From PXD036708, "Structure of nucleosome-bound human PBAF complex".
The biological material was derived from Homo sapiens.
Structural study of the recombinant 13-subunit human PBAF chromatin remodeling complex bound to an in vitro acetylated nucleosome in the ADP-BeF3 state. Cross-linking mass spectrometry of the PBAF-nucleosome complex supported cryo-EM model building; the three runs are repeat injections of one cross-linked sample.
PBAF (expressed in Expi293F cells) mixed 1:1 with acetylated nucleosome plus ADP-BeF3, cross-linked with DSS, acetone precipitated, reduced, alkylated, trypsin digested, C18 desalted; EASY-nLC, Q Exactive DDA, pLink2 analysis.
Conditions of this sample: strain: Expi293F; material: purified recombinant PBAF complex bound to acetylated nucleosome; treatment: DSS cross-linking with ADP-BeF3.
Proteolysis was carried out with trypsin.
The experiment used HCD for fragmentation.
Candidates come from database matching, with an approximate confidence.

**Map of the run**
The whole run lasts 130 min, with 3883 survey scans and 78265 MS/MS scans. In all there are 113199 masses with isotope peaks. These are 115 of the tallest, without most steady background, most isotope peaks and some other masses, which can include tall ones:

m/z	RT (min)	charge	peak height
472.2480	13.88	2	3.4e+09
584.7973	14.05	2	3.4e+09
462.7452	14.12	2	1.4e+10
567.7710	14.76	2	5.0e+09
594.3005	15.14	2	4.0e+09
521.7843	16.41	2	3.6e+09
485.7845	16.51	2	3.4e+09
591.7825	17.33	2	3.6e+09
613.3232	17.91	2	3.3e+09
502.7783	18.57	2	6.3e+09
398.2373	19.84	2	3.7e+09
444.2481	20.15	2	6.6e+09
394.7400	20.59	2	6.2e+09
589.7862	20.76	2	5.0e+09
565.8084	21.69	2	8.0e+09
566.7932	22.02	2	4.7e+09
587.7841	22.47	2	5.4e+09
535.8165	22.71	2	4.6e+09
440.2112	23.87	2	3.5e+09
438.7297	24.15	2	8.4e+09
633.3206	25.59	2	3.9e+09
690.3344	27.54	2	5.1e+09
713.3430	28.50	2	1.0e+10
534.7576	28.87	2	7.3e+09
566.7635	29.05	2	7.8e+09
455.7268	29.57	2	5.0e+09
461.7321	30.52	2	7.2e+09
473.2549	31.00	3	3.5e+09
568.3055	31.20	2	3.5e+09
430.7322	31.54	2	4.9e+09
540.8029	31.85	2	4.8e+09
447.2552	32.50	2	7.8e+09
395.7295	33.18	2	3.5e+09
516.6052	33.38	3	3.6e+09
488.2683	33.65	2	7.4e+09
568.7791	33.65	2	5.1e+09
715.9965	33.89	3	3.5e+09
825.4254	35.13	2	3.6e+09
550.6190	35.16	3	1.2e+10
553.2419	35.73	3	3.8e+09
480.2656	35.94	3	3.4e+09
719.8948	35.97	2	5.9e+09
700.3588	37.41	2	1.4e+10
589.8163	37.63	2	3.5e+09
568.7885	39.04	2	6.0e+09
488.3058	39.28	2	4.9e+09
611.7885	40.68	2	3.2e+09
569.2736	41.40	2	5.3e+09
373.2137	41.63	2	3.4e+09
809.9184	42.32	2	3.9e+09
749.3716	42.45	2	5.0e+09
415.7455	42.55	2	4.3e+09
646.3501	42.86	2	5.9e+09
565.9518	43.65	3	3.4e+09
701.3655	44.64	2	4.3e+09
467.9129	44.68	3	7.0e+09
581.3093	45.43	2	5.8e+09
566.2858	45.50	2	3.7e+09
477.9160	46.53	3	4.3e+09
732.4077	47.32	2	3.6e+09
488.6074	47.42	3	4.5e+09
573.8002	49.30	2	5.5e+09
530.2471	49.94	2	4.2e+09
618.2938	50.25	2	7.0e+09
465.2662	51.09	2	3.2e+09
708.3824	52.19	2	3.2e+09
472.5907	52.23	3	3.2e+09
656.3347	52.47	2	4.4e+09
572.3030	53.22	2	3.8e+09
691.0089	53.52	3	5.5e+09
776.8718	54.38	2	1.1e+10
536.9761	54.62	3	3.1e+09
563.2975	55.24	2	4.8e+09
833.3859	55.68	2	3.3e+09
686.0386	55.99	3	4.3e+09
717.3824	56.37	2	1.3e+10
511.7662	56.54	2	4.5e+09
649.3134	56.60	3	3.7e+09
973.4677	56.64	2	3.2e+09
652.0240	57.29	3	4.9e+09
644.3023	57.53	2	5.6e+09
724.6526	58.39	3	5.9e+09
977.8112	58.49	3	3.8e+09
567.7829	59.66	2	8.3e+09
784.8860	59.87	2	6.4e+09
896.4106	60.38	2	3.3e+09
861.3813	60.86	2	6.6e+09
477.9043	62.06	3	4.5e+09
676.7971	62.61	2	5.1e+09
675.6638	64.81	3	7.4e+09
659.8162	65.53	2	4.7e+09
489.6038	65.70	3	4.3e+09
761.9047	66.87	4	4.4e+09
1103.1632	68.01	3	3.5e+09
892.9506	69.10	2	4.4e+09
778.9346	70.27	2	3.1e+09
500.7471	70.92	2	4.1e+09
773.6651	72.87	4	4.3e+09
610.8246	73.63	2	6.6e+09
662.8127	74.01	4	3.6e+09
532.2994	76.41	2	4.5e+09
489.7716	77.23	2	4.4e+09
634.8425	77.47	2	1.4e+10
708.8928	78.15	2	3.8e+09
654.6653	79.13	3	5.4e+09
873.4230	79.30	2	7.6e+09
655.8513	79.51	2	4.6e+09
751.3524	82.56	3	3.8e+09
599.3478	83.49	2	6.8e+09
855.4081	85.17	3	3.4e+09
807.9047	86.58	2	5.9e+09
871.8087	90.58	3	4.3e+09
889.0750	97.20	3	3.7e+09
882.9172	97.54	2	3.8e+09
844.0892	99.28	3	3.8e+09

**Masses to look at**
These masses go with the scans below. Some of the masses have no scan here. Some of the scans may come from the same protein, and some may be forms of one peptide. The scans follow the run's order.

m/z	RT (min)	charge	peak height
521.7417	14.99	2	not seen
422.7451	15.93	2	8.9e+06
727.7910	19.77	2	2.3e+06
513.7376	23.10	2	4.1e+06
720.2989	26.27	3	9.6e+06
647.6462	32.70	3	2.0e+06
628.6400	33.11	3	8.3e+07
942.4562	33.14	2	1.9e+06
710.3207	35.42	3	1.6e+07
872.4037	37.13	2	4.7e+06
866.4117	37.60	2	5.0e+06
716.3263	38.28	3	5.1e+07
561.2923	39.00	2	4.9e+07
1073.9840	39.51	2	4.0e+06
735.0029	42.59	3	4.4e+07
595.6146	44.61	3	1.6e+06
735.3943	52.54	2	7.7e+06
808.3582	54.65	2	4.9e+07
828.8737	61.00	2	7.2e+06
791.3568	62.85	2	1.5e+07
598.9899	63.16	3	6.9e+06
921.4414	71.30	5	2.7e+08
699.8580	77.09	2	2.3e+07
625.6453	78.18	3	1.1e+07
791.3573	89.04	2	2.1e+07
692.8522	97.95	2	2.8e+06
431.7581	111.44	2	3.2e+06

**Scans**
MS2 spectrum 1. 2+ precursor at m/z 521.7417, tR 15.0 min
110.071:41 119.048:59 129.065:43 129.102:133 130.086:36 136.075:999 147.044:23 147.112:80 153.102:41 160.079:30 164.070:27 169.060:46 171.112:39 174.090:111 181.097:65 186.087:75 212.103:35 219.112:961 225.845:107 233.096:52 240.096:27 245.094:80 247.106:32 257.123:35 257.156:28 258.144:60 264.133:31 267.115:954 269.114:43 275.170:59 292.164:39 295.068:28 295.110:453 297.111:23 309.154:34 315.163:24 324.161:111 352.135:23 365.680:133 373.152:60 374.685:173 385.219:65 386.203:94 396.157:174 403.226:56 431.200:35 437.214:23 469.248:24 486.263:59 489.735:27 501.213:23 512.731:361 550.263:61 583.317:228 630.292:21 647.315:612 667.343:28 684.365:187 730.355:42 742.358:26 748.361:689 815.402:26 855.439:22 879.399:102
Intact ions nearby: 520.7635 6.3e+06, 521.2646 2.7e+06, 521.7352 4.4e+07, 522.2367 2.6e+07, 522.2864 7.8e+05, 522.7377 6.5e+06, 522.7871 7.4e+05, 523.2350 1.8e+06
Ranked matches:
#1 YMTPM(ox)QQK (highly likely)
Marked peaks:
y1-H2O	129.102
y1-NH3	130.086
imm(Y)	136.075
y1	147.112
MT internal	233.096
PM(ox) internal	245.094
QQ internal	257.123
y2-NH3	258.144
a2	267.115
y2	275.170
y5-CH4SO++	292.164
b2	295.110
y5++	324.161
y6-H2O++	365.680
PM(ox)Q internal	373.152
y6++	374.685
y3-H2O	385.219
y3-NH3	386.203
b3	396.157
y3	403.226
y7-H2O++	431.200
y4-CH4SO	486.263
precursor-CH4SO++	489.735
PM(ox)QQ internal	501.213
precursor-H2O++	512.731
y4	550.263
y5-CH4SO	583.317
y5-NH3	630.292
y5	647.315
y6-CH4SO	684.365
y6-H2O	730.355
y6	748.361
y7-CH4SO	815.402
y7	879.399

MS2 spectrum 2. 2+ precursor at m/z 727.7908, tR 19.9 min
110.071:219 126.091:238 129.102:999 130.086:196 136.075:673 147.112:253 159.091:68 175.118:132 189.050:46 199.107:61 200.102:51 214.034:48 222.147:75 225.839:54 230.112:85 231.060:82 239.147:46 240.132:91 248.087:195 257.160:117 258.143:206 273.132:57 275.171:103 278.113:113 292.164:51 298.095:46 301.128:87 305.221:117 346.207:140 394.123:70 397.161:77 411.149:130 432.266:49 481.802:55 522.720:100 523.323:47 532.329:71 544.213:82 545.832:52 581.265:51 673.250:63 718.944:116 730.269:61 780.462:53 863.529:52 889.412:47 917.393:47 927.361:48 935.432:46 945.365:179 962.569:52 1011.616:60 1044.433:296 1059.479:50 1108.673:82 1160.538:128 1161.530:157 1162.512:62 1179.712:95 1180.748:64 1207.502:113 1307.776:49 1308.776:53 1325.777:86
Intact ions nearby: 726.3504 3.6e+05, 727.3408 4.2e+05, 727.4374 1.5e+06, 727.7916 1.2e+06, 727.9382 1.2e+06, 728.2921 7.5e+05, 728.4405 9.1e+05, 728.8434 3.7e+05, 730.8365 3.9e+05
Ranked matches:
#1 HYNEEGSQVYND (almost certain)
Marked peaks:
imm(H)	110.071
imm(Y)	136.075
y2-NH3	231.060
y2	248.087
a2	273.132
b2	301.128
y3-NH3	394.123
b3-H2O	397.161
y3	411.149
b9++	522.720
b4	544.213
b5	673.250
b6	730.269
b8-H2O	927.361
b8	945.365
b9	1044.433
b10	1207.502

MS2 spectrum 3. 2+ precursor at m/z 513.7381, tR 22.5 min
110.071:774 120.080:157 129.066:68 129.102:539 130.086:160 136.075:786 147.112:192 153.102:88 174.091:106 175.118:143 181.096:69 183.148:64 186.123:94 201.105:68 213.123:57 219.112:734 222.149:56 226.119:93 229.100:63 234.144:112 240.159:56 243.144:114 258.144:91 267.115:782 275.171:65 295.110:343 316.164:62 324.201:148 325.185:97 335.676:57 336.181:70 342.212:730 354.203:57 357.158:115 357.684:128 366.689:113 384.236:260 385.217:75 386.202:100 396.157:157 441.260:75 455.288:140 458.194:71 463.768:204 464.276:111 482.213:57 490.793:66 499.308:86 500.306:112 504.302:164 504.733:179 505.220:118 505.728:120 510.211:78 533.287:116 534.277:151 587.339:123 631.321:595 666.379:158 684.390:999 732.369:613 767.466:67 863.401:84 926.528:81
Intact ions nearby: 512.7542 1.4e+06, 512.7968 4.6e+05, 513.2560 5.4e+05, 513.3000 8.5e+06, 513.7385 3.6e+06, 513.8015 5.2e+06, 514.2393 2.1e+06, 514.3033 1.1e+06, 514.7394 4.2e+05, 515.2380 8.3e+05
Compared with scan 1, the neutral mass is about 16.01 Da lighter. Shared peaks include that scan's b2, b3, y1 and y2. Moved by the same mass, divided by the ion's charge: that scan's y5 to 631.321, y5++ to 316.164, y6 to 732.369, y6++ to 366.689, y7 to 863.401.
Ranked matches:
#1 YMTPMQQK (almost certain)
Marked peaks:
y1-H2O	129.102
y1-NH3	130.086
imm(Y)	136.075
y1	147.112
y2-NH3	258.144
a2	267.115
y2	275.171
b2	295.110
y5++	316.164
PMQ internal	357.158
y6-H2O++	357.684
y6++	366.689
y3-H2O	385.217
y3-NH3	386.202
b3	396.157
precursor-H2O++	504.733
y5	631.321
y6	732.369
y7	863.401

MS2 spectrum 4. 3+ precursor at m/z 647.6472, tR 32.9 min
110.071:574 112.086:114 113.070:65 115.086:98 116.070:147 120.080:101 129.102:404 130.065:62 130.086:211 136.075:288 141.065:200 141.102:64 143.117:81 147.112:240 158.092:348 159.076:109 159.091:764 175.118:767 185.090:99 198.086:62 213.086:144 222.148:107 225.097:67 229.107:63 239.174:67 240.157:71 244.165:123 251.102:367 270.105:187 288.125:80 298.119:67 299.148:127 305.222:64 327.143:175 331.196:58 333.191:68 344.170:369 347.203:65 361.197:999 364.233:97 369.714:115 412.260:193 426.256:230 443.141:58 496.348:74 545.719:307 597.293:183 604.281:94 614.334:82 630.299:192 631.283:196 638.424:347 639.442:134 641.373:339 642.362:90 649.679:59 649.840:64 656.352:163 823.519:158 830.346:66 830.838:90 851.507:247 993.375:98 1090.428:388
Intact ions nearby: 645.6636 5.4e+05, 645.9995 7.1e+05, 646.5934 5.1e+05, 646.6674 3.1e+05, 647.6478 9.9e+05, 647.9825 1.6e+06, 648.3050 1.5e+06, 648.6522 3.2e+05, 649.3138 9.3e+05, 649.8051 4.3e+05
Ranked matches:
#1 RK(cam)ELGPLPDDDDMASPK (less likely)
#2 (cam)-RKELGPLPDDDDMASPK (less likely)
#3 RKE(cam)LGPLPDDDDMASPK (less likely)
The fragments leave the site open.
Marked peaks (first sequence):
imm(R-NH3)	112.086
y1-H2O	129.102
y1-NH3	130.086
y1	147.112
y2	244.165
y3	331.196
b6-NH3++	361.197
b6++	369.714
b7++	426.256
PDDD internal	443.141
y10++	545.719
b5	641.373
b7	851.507
y9	993.375
y10	1090.428

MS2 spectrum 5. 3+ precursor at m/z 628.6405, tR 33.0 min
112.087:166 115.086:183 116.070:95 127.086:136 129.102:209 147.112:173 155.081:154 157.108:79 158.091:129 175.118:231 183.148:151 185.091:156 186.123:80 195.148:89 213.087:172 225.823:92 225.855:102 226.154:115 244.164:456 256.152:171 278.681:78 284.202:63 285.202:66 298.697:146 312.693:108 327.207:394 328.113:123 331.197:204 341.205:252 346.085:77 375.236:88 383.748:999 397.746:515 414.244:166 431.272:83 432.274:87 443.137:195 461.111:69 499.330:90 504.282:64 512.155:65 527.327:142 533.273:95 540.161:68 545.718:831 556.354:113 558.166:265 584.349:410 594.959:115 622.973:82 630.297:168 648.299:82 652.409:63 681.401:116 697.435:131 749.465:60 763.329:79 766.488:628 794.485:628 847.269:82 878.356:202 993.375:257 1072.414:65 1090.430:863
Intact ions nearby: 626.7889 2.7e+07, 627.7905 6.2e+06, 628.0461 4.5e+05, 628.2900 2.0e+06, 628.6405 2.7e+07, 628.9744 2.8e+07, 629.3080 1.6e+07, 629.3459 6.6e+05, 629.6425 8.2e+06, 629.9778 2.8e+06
Ranked matches:
#1 RKELGPLPDDDDMASPK (almost certain)
Marked peaks:
imm(R-NH3)	112.087
GP-CO internal	127.086
y1-H2O	129.102
y1	147.112
GP internal	155.081
SP internal	185.091
PD internal	213.087
y2-H2O	226.154
y2	244.164
b2	285.202
PDD internal	328.113
y3	331.197
b6++	341.205
DDD internal	346.085
b7++	397.746
b3	414.244
PDDD internal	443.137
DDDD internal	461.111
a4	499.330
b4	527.327
y5	533.273
y10++	545.718
a5	556.354
PDDDD internal	558.166
b5	584.349
y6	648.299
b6	681.401
y7	763.329
a7	766.488
b7	794.485
y8	878.356
y9	993.375
y10-H2O	1072.414
y10	1090.430

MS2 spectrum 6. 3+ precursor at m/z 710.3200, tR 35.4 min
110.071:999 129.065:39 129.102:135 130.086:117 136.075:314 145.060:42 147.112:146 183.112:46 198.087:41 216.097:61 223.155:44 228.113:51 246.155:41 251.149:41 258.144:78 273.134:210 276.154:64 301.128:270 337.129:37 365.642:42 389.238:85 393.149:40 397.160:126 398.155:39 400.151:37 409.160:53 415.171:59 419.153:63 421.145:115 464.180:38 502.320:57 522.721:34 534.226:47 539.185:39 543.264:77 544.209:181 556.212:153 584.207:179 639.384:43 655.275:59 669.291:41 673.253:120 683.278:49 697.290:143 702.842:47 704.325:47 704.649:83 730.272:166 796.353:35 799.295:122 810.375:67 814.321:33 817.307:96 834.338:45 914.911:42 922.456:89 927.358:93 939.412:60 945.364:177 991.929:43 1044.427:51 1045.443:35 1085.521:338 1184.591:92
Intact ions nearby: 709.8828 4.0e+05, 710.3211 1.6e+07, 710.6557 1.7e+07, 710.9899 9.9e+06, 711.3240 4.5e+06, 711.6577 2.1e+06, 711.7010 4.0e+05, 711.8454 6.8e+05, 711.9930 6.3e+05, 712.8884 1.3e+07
Against scan 2, this peptide measures about 674.37 Da heavier. The peaks in common include scan 2's b2, b4, b5, b6, b8, b9 and b9++. Moved by the same mass: scan 2's y2 to 922.456 (y8 here), y3 to 1085.521 (y9 here).
Ranked matches:
#1 HYNEEGSQVYN(-nh3)DAHILEK (more likely than not)
Marked peaks:
imm(H)	110.071
y1-H2O	129.102
y1-NH3	130.086
imm(Y)	136.075
GS internal	145.060
y1	147.112
SQ-H2O internal	198.087
SQ internal	216.097
HI-CO internal	223.155
HI internal	251.149
y2-H2O	258.144
a2	273.134
y2	276.154
b2	301.128
b5++	337.129
b6++	365.642
y3	389.238
b3-H2O	397.160
b7-H2O++	400.151
b7++	409.160
b3	415.171
N(-nh3)DAH internal	421.145
b8-H2O++	464.180
y4	502.320
b9++	522.721
y9++	543.264
b4	544.209
y5	639.384
b5	673.253
precursor-H2O+++	704.325
precursor-NH3+++	704.649
b6	730.272
b7-H2O	799.295
b14++	814.321
b7	817.307
y16++	914.911
y8	922.456
b8-H2O	927.358
b8	945.364
b17++	991.929
b9	1044.427
y9	1085.521
y10	1184.591

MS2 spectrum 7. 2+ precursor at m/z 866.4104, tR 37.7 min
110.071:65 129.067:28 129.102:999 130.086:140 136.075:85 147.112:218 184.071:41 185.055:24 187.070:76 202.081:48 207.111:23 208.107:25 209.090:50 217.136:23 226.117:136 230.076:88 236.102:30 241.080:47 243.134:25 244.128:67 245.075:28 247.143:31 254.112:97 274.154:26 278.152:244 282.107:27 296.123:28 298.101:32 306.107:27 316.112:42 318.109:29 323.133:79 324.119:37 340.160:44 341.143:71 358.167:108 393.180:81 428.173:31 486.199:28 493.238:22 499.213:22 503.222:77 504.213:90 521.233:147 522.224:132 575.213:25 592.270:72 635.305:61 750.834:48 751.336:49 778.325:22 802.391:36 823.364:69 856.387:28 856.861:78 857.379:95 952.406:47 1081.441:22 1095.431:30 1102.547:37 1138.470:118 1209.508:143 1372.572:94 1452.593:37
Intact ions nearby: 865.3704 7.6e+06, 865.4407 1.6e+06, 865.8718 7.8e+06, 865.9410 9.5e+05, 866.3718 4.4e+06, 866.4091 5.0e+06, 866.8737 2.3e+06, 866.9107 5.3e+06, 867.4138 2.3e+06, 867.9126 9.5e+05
Ranked matches:
#1 EEGSQVYNDAHILEK (about even)
Marked peaks:
imm(H)	110.071
y1-H2O	129.102
y1-NH3	130.086
imm(Y)	136.075
y1	147.112
b2-H2O	241.080
b3-H2O	298.101
b3	316.112
y9	1102.547

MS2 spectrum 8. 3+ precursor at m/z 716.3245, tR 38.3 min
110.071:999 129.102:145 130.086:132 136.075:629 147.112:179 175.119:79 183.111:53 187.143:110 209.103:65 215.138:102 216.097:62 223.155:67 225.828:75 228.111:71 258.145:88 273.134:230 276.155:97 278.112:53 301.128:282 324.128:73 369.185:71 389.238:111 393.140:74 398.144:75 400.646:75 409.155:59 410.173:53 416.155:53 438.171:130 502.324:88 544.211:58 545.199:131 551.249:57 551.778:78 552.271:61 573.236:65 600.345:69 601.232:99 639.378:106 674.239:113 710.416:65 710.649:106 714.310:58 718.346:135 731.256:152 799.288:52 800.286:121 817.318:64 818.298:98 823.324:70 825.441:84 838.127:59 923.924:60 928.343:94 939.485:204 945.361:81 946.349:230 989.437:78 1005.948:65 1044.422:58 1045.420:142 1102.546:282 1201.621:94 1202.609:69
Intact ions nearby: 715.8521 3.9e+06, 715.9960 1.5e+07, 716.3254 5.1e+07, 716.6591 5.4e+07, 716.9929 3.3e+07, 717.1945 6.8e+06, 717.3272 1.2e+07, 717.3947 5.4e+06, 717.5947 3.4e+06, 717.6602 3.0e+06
Ranked matches:
#1 HYN(deam)EEGSQVYNDAHILEK (almost certain)
Marked peaks:
imm(H)	110.071
y1-H2O	129.102
y1-NH3	130.086
imm(Y)	136.075
y1	147.112
AH internal	209.103
SQ internal	216.097
y2-H2O	258.145
a2	273.134
y2	276.155
YN internal	278.112
b2	301.128
DAH internal	324.128
y3	389.238
YND internal	393.140
b3-H2O	398.144
b7-H2O++	400.646
b3	416.155
NDAH internal	438.171
y4	502.324
b4	545.199
y9++	551.778
y5	639.378
b5	674.239
y6	710.416
precursor-NH3+++	710.649
b6	731.256
b7-H2O	800.286
b7	818.298
b14++	823.324
y7	825.441
y16++	923.924
b8-H2O	928.343
y8	939.485
b8	946.349
b9	1045.420
y9	1102.546
y10	1201.621

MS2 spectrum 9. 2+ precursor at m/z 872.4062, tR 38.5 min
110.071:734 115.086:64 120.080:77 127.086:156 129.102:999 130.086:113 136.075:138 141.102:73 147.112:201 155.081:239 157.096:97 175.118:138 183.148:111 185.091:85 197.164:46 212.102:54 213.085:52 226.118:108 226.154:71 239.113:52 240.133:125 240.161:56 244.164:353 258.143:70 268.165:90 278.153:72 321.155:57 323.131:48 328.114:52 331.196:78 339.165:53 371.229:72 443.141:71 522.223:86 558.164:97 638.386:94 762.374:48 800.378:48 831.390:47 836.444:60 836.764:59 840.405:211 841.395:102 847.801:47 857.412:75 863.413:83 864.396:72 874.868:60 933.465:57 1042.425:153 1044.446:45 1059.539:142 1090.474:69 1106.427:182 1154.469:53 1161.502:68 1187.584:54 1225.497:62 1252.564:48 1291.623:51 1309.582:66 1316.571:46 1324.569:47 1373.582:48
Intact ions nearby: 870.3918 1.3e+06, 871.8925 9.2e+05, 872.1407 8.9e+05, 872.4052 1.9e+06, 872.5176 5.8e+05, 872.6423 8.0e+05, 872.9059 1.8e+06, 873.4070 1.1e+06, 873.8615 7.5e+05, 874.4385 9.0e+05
Compared with scan 5, the neutral mass is about 140.10 Da lighter. Recurring here: scan 5's y1, y2 and y3.
Ranked matches:
#1 KELGPLPDDDDM(ox)ASPK (highly likely)
Marked peaks:
y1-H2O	129.102
y1-NH3	130.086
y1	147.112
y2-H2O	226.154
b2-H2O	240.133
y2	244.164
b2	258.143
LGP internal	268.165
PDD internal	328.114
y3	331.196
b3	371.229
PDDD internal	443.141
PDDDD internal	558.164
b6	638.386
precursor-CH4SO++	840.405
y10-CH4SO	1042.425
y10	1106.427
y12-CH4SO	1252.564
y13-CH4SO	1309.582
y12	1316.571
b12-H2O	1324.569
y13	1373.582

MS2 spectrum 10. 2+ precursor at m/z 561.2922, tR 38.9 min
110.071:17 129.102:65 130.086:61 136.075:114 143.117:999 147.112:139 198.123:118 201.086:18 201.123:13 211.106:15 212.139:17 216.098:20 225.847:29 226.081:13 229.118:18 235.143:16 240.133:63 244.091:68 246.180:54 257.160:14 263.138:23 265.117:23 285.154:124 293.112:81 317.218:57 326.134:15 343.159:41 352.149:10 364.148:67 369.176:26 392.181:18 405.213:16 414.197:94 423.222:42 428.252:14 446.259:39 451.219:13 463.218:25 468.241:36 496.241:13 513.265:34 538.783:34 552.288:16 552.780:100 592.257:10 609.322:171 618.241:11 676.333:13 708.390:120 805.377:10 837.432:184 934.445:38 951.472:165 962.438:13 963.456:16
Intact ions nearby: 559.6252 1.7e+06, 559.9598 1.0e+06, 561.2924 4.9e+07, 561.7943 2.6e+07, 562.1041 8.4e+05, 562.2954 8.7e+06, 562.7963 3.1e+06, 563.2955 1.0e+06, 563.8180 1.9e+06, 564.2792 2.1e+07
Ranked matches:
#1 (cam)-LNEVYEAVK (highly likely)
Marked peaks:
y1-H2O	129.102
y1-NH3	130.086
imm(Y)	136.075
a1	143.117
y1	147.112
EA internal	201.086
EV-CO internal	201.123
EV-H2O internal	211.106
NE-CO internal	216.098
NE-H2O internal	226.081
EV internal	229.118
VY-CO internal	235.143
NE internal	244.091
y2	246.180
a2	257.160
VY internal	263.138
YE-CO internal	265.117
b2	285.154
YE internal	293.112
y3	317.218
NEV internal	343.159
YEA internal	364.148
EVY internal	392.181
b3	414.197
y4-H2O	428.252
y4	446.259
VYEA internal	463.218
b4-NH3	496.241
b4	513.265
precursor-H2O++	552.288
precursor-NH3++	552.780
y5	609.322
b5	676.333
y6	708.390
b6	805.377
y7	837.432
y8-NH3	934.445
y8	951.472

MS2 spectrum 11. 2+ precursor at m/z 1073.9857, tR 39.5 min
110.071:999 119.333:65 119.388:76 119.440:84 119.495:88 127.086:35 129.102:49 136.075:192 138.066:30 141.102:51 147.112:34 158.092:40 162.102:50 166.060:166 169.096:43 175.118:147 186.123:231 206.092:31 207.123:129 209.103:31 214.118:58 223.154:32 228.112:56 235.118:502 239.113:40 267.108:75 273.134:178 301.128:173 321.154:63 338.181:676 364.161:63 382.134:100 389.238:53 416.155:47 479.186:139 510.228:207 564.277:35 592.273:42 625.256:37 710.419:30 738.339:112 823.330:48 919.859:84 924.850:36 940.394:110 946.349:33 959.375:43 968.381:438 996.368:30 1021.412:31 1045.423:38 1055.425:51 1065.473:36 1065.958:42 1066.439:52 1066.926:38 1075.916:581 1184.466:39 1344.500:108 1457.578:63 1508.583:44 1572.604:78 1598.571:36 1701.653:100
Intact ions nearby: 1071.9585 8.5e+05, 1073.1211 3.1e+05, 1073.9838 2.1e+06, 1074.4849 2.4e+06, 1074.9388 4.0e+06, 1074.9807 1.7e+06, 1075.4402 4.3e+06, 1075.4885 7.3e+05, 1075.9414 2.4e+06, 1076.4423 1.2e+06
Same neutral mass as scan 8, in a different charge state. Recurring here: scan 8's b2, b3, b8, b9, b14++, y1, y3 and y6.
Ranked matches:
#1 HYN(deam)EEGSQVYNDAHILEK (more likely than not)
Marked peaks:
imm(H)	110.071
y1-H2O	129.102
imm(Y)	136.075
y1	147.112
a2	273.134
b2	301.128
y3	389.238
b3	416.155
y6	710.419
b14++	823.330
b8	946.349
b9	1045.423
precursor-NH3++	1065.473
b13	1508.583

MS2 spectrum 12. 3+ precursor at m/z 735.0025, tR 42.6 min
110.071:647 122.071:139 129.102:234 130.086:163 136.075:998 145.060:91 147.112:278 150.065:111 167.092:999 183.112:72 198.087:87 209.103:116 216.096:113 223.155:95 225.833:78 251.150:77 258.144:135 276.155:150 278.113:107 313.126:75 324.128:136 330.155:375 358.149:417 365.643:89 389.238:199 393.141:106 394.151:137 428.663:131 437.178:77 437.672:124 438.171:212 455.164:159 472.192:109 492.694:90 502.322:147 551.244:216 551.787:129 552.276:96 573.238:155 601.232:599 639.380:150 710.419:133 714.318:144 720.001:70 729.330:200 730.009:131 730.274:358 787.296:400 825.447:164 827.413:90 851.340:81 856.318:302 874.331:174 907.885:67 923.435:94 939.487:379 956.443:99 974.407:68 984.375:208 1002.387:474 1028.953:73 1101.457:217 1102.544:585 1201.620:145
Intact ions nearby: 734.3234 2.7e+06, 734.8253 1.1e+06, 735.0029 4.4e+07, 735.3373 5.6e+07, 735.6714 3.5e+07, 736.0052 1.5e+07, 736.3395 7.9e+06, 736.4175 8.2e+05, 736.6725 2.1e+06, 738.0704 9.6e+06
Ranked matches:
#1 (cam)-HYNEEGSQVYNDAHILEK (about even)
#2 H(cam)YNEEGSQVYNDAHILEK (less likely)
The fragments leave the site open.
Marked peaks (first sequence):
imm(H)	110.071
y1-H2O	129.102
y1-NH3	130.086
imm(Y)	136.075
GS internal	145.060
y1	147.112
a1	167.092
SQ-H2O internal	198.087
AH internal	209.103
SQ internal	216.096
HI-CO internal	223.155
HI internal	251.150
y2-H2O	258.144
y2	276.155
YN internal	278.113
DAH internal	324.128
a2	330.155
b2	358.149
b5++	365.643
y3	389.238
YND internal	393.141
b6++	394.151
b7-H2O++	428.663
b7++	437.672
NDAH internal	438.171
b3-NH3	455.164
b3	472.192
b8-H2O++	492.694
y4	502.322
a4	573.238
b4	601.232
y5	639.380
y6	710.419
precursor-NH3+++	729.330
b5	730.274
b6	787.296
y7	825.447
b14++	851.340
b7-H2O	856.318
b7	874.331
b15++	907.885
y16++	923.435
y8	939.487
b8-H2O	984.375
b8	1002.387
b17++	1028.953
b9	1101.457
y9	1102.544
y10	1201.620

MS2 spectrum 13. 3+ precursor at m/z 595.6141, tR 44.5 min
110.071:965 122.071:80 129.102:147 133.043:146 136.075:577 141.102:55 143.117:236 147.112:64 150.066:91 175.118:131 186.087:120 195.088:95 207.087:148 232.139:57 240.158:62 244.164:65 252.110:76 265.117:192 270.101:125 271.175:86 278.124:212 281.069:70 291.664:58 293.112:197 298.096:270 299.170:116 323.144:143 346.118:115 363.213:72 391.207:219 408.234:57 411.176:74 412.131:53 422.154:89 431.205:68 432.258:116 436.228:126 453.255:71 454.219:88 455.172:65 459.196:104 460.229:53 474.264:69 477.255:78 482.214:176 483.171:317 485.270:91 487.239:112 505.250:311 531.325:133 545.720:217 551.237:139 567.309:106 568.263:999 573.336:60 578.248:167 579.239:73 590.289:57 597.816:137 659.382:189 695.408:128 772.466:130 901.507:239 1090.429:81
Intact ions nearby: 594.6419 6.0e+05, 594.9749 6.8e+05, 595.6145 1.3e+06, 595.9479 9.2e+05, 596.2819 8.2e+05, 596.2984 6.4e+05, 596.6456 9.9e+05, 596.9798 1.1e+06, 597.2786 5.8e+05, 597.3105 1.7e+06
Ranked matches:
#1 K(cam)ELGPLPDDDDMASPK (less likely)
#2 KE(cam)LGPLPDDDDMASPK (less likely)
The fragments leave the site open.
Marked peaks (first sequence):
y1-H2O	129.102
y1	147.112
y2	244.164
b5++	291.664
b4	485.270
y10++	545.720
b6	695.408
y10	1090.429

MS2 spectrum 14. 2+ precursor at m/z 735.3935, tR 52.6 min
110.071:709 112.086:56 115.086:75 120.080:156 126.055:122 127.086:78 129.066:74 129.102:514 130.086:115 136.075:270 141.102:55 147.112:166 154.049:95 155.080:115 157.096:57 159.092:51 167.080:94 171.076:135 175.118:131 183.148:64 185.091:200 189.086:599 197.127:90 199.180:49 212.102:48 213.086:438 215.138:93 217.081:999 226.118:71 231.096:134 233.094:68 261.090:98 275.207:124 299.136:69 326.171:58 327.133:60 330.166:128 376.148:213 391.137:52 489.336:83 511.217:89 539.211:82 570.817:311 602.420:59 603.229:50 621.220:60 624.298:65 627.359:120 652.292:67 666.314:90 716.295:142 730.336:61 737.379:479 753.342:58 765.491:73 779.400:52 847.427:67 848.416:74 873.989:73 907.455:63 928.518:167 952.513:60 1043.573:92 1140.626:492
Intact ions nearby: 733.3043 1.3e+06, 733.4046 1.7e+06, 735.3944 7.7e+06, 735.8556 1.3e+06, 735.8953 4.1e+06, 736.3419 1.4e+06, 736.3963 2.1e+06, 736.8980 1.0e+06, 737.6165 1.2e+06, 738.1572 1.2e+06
Ranked matches:
#1 SELPDYYLTIKK (almost certain)
Marked peaks:
y1-H2O	129.102
y1-NH3	130.086
imm(Y)	136.075
y1	147.112
a2	189.086
b2	217.081
y2	275.207
LPD internal	326.171
b3	330.166
PDY internal	376.148
y4	489.336
PDYY internal	539.211
y9++	570.817
y5	602.420
y10++	627.359
PDYYL internal	652.292
PDYYLT internal	753.342
y6	765.491
y8	1043.573
y9	1140.626

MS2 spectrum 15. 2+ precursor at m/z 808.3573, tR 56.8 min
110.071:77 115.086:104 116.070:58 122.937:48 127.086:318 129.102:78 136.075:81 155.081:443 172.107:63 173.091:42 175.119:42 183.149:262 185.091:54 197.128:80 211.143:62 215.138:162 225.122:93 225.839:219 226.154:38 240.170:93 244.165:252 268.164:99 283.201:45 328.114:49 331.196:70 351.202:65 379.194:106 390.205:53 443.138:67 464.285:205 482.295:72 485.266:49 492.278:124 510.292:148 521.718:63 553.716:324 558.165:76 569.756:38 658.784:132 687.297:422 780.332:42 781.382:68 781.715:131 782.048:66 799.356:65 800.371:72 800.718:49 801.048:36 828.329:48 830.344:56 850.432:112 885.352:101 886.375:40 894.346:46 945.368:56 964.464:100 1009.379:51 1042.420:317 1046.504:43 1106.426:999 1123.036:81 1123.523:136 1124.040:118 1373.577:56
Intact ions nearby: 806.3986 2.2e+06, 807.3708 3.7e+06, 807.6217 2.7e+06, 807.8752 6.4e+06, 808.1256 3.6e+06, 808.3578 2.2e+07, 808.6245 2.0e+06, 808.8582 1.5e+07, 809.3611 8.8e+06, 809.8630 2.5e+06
Compared with scan 9, the neutral mass is about 128.10 Da lighter. Shared peaks include scan 9's y2, y3, y10 and y13. Shifted by that mass: that scan's b6 to 510.292 (b5 here).
Ranked matches:
#1 ELGPLPDDDDM(ox)ASPK (almost certain)
Marked peaks:
y1-H2O	129.102
a2	215.138
b2-H2O	225.122
y2-H2O	226.154
y2	244.165
LGP internal	268.164
PDD internal	328.114
y3	331.196
b4-H2O	379.194
PDDD internal	443.138
a5	482.295
y5-CH4SO	485.266
b5-H2O	492.278
b5	510.292
y10-CH4SO++	521.718
y10++	553.716
PDDDD internal	558.165
y12++	658.784
y13++	687.297
precursor-H2O++	799.356
y8-CH4SO	830.344
y8	894.346
y9	1009.379
y10	1106.426
y13	1373.577

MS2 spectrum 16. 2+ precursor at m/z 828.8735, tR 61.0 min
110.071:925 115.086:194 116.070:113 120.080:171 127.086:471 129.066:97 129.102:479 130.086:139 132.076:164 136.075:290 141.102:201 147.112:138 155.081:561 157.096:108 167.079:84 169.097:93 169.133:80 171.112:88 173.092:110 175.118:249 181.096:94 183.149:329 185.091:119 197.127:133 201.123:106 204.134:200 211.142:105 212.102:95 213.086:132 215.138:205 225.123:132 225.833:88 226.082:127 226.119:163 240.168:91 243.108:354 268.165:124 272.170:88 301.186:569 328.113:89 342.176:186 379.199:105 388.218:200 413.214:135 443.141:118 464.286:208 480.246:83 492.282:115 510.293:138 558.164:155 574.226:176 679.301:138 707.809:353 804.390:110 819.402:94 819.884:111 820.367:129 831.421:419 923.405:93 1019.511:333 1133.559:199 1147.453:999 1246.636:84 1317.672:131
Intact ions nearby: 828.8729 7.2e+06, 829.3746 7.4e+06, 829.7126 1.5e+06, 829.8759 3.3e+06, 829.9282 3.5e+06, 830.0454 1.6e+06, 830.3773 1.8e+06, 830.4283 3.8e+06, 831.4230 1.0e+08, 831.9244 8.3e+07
Ranked matches: unassigned

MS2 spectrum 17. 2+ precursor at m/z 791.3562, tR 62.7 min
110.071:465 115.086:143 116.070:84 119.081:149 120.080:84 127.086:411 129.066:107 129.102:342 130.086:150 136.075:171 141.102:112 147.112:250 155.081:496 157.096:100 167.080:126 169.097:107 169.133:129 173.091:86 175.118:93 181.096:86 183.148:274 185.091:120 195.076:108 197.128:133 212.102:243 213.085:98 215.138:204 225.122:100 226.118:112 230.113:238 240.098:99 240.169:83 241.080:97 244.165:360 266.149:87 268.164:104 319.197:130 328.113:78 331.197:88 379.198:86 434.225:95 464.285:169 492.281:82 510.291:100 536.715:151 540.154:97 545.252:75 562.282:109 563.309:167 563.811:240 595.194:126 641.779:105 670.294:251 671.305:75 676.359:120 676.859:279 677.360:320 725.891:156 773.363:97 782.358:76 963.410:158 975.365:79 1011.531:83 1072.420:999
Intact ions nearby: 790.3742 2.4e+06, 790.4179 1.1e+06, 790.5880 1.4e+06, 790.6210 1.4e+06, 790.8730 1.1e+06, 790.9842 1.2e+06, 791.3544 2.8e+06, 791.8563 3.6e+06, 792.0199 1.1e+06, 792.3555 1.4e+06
Ranked matches:
#1 ELGPLPDDD(-h2o)DMASPK (less likely)
#2 ELGPLPD(-h2o)DDDMASPK (less likely)
#3 ELGPLPDD(-h2o)DDMASPK (less likely)
#4 ELGPLPDDDD(-h2o)MASPK (less likely)
The fragments leave the site open.
Marked peaks (first sequence):
y1-H2O	129.102
y1-NH3	130.086
y1	147.112
a2	215.138
b2-H2O	225.122
y2	244.165
LGP internal	268.164
PDD internal	328.113
y3	331.197
b4-H2O	379.198
b5-H2O	492.281
b5	510.291
y10++	536.715
PDDD(-h2o)D internal	540.154
y12++	641.779
y13++	670.294
precursor-H2O++	782.358
y9	975.365
y10	1072.420

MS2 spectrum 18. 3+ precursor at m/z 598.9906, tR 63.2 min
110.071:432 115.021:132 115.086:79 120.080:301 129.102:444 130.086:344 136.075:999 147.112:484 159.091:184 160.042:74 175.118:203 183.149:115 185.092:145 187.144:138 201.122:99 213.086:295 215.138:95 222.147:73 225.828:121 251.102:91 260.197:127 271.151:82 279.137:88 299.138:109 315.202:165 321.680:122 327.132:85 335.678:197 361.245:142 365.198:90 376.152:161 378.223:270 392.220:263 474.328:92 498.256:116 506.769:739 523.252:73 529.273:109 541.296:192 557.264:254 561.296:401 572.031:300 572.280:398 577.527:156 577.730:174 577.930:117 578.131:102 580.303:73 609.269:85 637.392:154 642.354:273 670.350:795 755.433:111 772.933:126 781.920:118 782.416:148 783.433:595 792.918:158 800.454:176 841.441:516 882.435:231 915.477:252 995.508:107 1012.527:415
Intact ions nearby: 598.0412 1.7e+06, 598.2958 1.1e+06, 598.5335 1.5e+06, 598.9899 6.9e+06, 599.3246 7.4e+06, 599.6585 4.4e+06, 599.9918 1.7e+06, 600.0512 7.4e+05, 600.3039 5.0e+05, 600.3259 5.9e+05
Ranked matches:
#1 LPSRSELPDYYLTIK (almost certain)
Marked peaks:
y1-H2O	129.102
y1-NH3	130.086
imm(Y)	136.075
y1	147.112
a2	183.149
PS internal	185.092
LT-CO internal	187.144
PD internal	213.086
LT internal	215.138
y2	260.197
YY-CO internal	299.138
YY internal	327.132
b6++	335.678
y3	361.245
PDY internal	376.152
b7++	392.220
y4	474.328
b9++	498.256
y8++	506.769
PSRSE internal	557.264
y14+++	561.296
y5	637.392
a6	642.354
b6	670.350
b7	783.433
y13++	792.918
y6	800.454
y14++	841.441
y7	915.477
b9	995.508
y8	1012.527

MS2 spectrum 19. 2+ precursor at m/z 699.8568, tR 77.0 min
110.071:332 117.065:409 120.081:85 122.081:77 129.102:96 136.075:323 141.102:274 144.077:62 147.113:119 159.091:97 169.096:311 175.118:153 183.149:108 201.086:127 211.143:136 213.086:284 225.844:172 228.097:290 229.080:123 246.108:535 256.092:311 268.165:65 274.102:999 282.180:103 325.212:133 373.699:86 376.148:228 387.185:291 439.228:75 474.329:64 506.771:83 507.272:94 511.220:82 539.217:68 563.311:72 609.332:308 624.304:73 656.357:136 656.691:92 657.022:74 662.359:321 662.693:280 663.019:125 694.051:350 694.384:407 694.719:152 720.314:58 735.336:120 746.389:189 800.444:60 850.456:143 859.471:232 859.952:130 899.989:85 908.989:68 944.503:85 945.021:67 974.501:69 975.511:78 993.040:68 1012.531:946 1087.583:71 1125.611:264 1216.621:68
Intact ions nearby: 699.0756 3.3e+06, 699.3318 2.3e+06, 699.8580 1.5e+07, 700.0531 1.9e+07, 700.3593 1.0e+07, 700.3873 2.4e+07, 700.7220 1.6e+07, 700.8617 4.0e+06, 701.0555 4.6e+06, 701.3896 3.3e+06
Ranked matches:
#1 (cam)-SELPDYYLTIK (about even)
#2 SE(cam)LPDYYLTIK (less likely)
The fragments leave the site open.
Marked peaks (first sequence):
a1	117.065
y1-H2O	129.102
imm(Y)	136.075
y1	147.113
a2	246.108
b2-H2O	256.092
b2	274.102
PDY internal	376.148
b3	387.185
y4	474.329
y8++	506.771
y8++ 13C	507.272
y9++	563.311
y6	800.444
y8	1012.531
y9	1125.611

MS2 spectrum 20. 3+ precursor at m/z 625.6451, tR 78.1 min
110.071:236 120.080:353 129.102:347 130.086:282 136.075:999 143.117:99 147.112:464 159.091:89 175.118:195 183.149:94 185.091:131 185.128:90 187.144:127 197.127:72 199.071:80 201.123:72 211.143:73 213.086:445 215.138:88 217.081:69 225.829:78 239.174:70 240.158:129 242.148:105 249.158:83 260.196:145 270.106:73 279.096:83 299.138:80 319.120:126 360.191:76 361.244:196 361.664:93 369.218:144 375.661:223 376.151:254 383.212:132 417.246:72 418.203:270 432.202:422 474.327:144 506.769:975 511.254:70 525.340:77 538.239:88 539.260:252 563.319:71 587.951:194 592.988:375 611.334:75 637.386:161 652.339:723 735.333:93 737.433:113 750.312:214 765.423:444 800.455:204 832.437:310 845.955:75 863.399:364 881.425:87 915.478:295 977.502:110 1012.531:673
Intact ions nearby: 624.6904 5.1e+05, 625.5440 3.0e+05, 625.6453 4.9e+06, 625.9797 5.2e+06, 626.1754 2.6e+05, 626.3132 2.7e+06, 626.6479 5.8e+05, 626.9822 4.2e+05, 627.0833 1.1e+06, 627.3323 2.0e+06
Against scan 18, this peptide measures about 79.96 Da heavier. The peaks in common include scan 18's y2, y3, y4, y5, y6, y7, y8 and y8++. Moved by the same mass, divided by the ion's charge: that scan's b6 to 750.312, b6++ to 375.661, b7 to 863.399, b7++ to 432.202, b9++ to 538.239.
Ranked matches:
#1 LPS(ph)RSELPDYYLTIK (about even)
#2 LPSRS(ph)ELPDYYLTIK (about even)
The fragments leave the site open.
Marked peaks (first sequence):
y1-H2O	129.102
y1-NH3	130.086
imm(Y)	136.075
y1	147.112
a2	183.149
PD-CO internal	185.091
LT-CO internal	187.144
LT-H2O internal	197.127
SE-H2O internal	199.071
b2	211.143
PD internal	213.086
LT internal	215.138
SE internal	217.081
y2	260.196
DY internal	279.096
y3	361.244
b6++	375.661
PDY internal	376.151
b7-H3PO4++	383.212
b7++	432.202
y4	474.327
y8++	506.769
b9++	538.239
y14+++	587.951
precursor-H3PO4+++	592.988
y5	637.386
b6-H3PO4	652.339
b6	750.312
b7-H3PO4	765.423
y6	800.455
y14-H3PO4++	832.437
b7	863.399
y14++	881.425
y7	915.478
b9-H3PO4	977.502
y8	1012.531

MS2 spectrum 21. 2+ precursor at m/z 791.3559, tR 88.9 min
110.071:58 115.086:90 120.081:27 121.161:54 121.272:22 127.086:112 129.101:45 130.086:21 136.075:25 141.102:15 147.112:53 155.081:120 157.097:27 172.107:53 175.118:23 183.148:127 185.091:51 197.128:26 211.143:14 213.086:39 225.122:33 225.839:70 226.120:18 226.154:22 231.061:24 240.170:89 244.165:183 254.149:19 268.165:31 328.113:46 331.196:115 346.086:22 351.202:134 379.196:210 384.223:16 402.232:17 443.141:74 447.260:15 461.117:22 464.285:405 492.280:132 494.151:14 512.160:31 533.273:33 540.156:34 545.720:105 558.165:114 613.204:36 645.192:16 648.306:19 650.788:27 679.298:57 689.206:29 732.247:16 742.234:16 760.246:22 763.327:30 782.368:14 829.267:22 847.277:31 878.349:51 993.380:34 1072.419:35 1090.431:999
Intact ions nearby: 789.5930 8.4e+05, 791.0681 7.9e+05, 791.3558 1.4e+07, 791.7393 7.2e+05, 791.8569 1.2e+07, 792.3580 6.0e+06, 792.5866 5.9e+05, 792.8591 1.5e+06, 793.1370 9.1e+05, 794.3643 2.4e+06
Relative to scan 5, the neutral mass is about 302.20 Da lighter. Recurring here: that scan's y3, y5, y6, y7, y8, y9, y10 and y10++. Shifted by that mass: scan 5's b4 to 225.122 (b2 here), b6 to 379.196 (b4 here), b7 to 492.280 (b5 here).
Ranked matches:
#1 (pyro)-ELGPLPDDDDMASPK (more likely than not)
Marked peaks:
GP-CO internal	127.086
y1-H2O	129.101
y1-NH3	130.086
y1	147.112
GP internal	155.081
SP-CO internal	157.097
PL-CO internal	183.148
SP internal	185.091
a2	197.128
PL internal	211.143
PD internal	213.086
b2	225.122
y2-H2O	226.154
DD internal	231.061
y2	244.165
a3	254.149
LGP internal	268.165
PDD internal	328.113
y3	331.196
DDD internal	346.086
a4	351.202
b4	379.196
y4-H2O	384.223
y4	402.232
PDDD internal	443.141
a5	464.285
b5	492.280
y5	533.273
y10++	545.720
PDDDD internal	558.165
y6	648.306
y12++	650.788
y13++	679.298
PDDDDM internal	689.206
y7	763.327
y8	878.349
y9	993.380
y10-H2O	1072.419
y10	1090.431

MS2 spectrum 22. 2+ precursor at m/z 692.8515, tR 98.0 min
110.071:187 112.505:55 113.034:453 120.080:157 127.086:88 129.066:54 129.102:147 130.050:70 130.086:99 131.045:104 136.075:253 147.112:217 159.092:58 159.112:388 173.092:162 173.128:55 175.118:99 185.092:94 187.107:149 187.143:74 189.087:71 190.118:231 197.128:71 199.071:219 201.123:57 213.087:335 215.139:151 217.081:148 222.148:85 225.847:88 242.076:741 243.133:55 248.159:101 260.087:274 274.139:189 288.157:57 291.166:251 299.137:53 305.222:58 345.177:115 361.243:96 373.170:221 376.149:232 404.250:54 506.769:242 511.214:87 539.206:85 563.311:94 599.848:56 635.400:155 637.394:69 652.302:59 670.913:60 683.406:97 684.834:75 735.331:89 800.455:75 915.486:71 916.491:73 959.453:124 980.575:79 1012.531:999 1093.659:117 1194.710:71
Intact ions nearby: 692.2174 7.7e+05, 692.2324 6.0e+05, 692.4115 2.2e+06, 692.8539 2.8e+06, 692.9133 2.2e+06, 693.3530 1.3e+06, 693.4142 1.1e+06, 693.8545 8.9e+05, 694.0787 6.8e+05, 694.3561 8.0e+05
Relative to scan 18, this peptide measures about 410.26 Da lighter. Shared peaks include that scan's y1, y3, y5, y6, y7, y8 and y8++. Moved by the same mass: that scan's b6 to 260.087 (b2 here), b7 to 373.170 (b3 here).
Ranked matches:
#1 (carb)-SELPDYYLTIK (highly likely)
Marked peaks:
y1-H2O	129.102
y1-NH3	130.086
b1	131.045
imm(Y)	136.075
y1	147.112
b2-H2O	242.076
b2	260.087
a3	345.177
y3	361.243
b3	373.170
PDY internal	376.149
y8++	506.769
y9++	563.311
y5	637.394
y6	800.455
y7	915.486
y7 13C	916.491
y8	1012.531

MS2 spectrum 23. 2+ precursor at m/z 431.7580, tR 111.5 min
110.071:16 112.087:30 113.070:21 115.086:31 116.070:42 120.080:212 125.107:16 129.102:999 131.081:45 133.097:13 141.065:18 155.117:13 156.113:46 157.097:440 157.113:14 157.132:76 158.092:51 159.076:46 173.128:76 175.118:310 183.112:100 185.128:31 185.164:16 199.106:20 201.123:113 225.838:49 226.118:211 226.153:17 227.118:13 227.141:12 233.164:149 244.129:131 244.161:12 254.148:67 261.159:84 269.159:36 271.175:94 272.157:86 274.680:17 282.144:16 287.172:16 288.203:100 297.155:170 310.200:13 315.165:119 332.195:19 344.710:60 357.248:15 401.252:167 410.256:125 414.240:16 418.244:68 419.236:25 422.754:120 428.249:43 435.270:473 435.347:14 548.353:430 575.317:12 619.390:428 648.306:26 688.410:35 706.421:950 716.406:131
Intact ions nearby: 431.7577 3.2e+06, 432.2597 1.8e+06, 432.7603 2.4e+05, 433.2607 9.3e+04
Ranked matches:
#1 (carb)-LSAIFLR (highly likely)
Marked peaks:
imm(R-NH3)	112.087
imm(F)	120.080
a1	129.102
SA-CO internal	131.081
SA-H2O internal	141.065
b1	157.097
AI-CO internal	157.132
y1-NH3	158.092
SA internal	159.076
y1	175.118
AI internal	185.128
b2-H2O	226.118
IF-CO internal	233.164
b2	244.129
SAI-H2O internal	254.148
IF internal	261.159
y2-NH3	271.175
SAI internal	272.157
y4++	274.680
a3	287.172
y2	288.203
b3-H2O	297.155
y5++	310.200
b3	315.165
AIF internal	332.195
y6-H2O++	344.710
y3-NH3	418.244
precursor-H2O++	422.754
b4	428.249
y3	435.270
y4	548.353
b5	575.317
y5	619.390
y6	706.421

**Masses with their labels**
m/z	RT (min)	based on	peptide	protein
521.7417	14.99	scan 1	YMTPM(ox)QQK	PBRM1
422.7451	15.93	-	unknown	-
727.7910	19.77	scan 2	HYNEEGSQVYND	PBRM1
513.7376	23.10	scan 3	YMTPMQQK	PBRM1
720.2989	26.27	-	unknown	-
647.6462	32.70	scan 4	RK(cam)ELGPLPDDDDMASPK (only a guess)	PBRM1, if the peptide is right
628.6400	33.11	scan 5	RKELGPLPDDDDMASPK	PBRM1
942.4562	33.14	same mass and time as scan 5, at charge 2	RKELGPLPDDDDMASPK	PBRM1
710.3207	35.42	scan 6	HYNEEGSQVYN(-nh3)DAHILEK (uncertain)	PBRM1, if the peptide is right
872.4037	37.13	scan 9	KELGPLPDDDDM(ox)ASPK	PBRM1
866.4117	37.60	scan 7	EEGSQVYNDAHILEK (only a guess)	PBRM1, if the peptide is right
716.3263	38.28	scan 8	HYN(deam)EEGSQVYNDAHILEK	PBRM1
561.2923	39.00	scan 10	(cam)-LNEVYEAVK	PBRM1
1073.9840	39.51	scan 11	HYN(deam)EEGSQVYNDAHILEK (uncertain)	PBRM1, if the peptide is right
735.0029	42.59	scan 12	(cam)-HYNEEGSQVYNDAHILEK (only a guess)	PBRM1, if the peptide is right
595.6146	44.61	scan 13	K(cam)ELGPLPDDDDMASPK (only a guess)	PBRM1, if the peptide is right
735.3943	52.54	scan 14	SELPDYYLTIKK	PBRM1
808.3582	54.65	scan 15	ELGPLPDDDDM(ox)ASPK	PBRM1
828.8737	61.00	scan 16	unknown	-
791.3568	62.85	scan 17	ELGPLPDDD(-h2o)DMASPK (site uncertain)	PBRM1
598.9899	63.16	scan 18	LPSRSELPDYYLTIK	PBRM1
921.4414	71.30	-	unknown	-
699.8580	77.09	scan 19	(cam)-SELPDYYLTIK (only a guess)	PBRM1, if the peptide is right
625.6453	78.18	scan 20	LPS(ph)RSELPDYYLTIK (site uncertain)	PBRM1
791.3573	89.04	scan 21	(pyro)-ELGPLPDDDDMASPK (uncertain)	PBRM1, if the peptide is right
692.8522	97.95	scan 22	(carb)-SELPDYYLTIK	PBRM1
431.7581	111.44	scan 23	(carb)-LSAIFLR	PBRM1

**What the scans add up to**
- Scans 1, 2, 3, 5, 8, 9, 10, 14, 15, 17, 18, 20, 22 and 23: 11 peptides of Protein polybromo-1 (PBRM1, Q86U86). These scans cover residues 599-616, 622-638, 654-670 and 680-702 of its 1689 residues. Scans 4, 6, 7, 11, 12, 13, 19 and 21 may belong here too.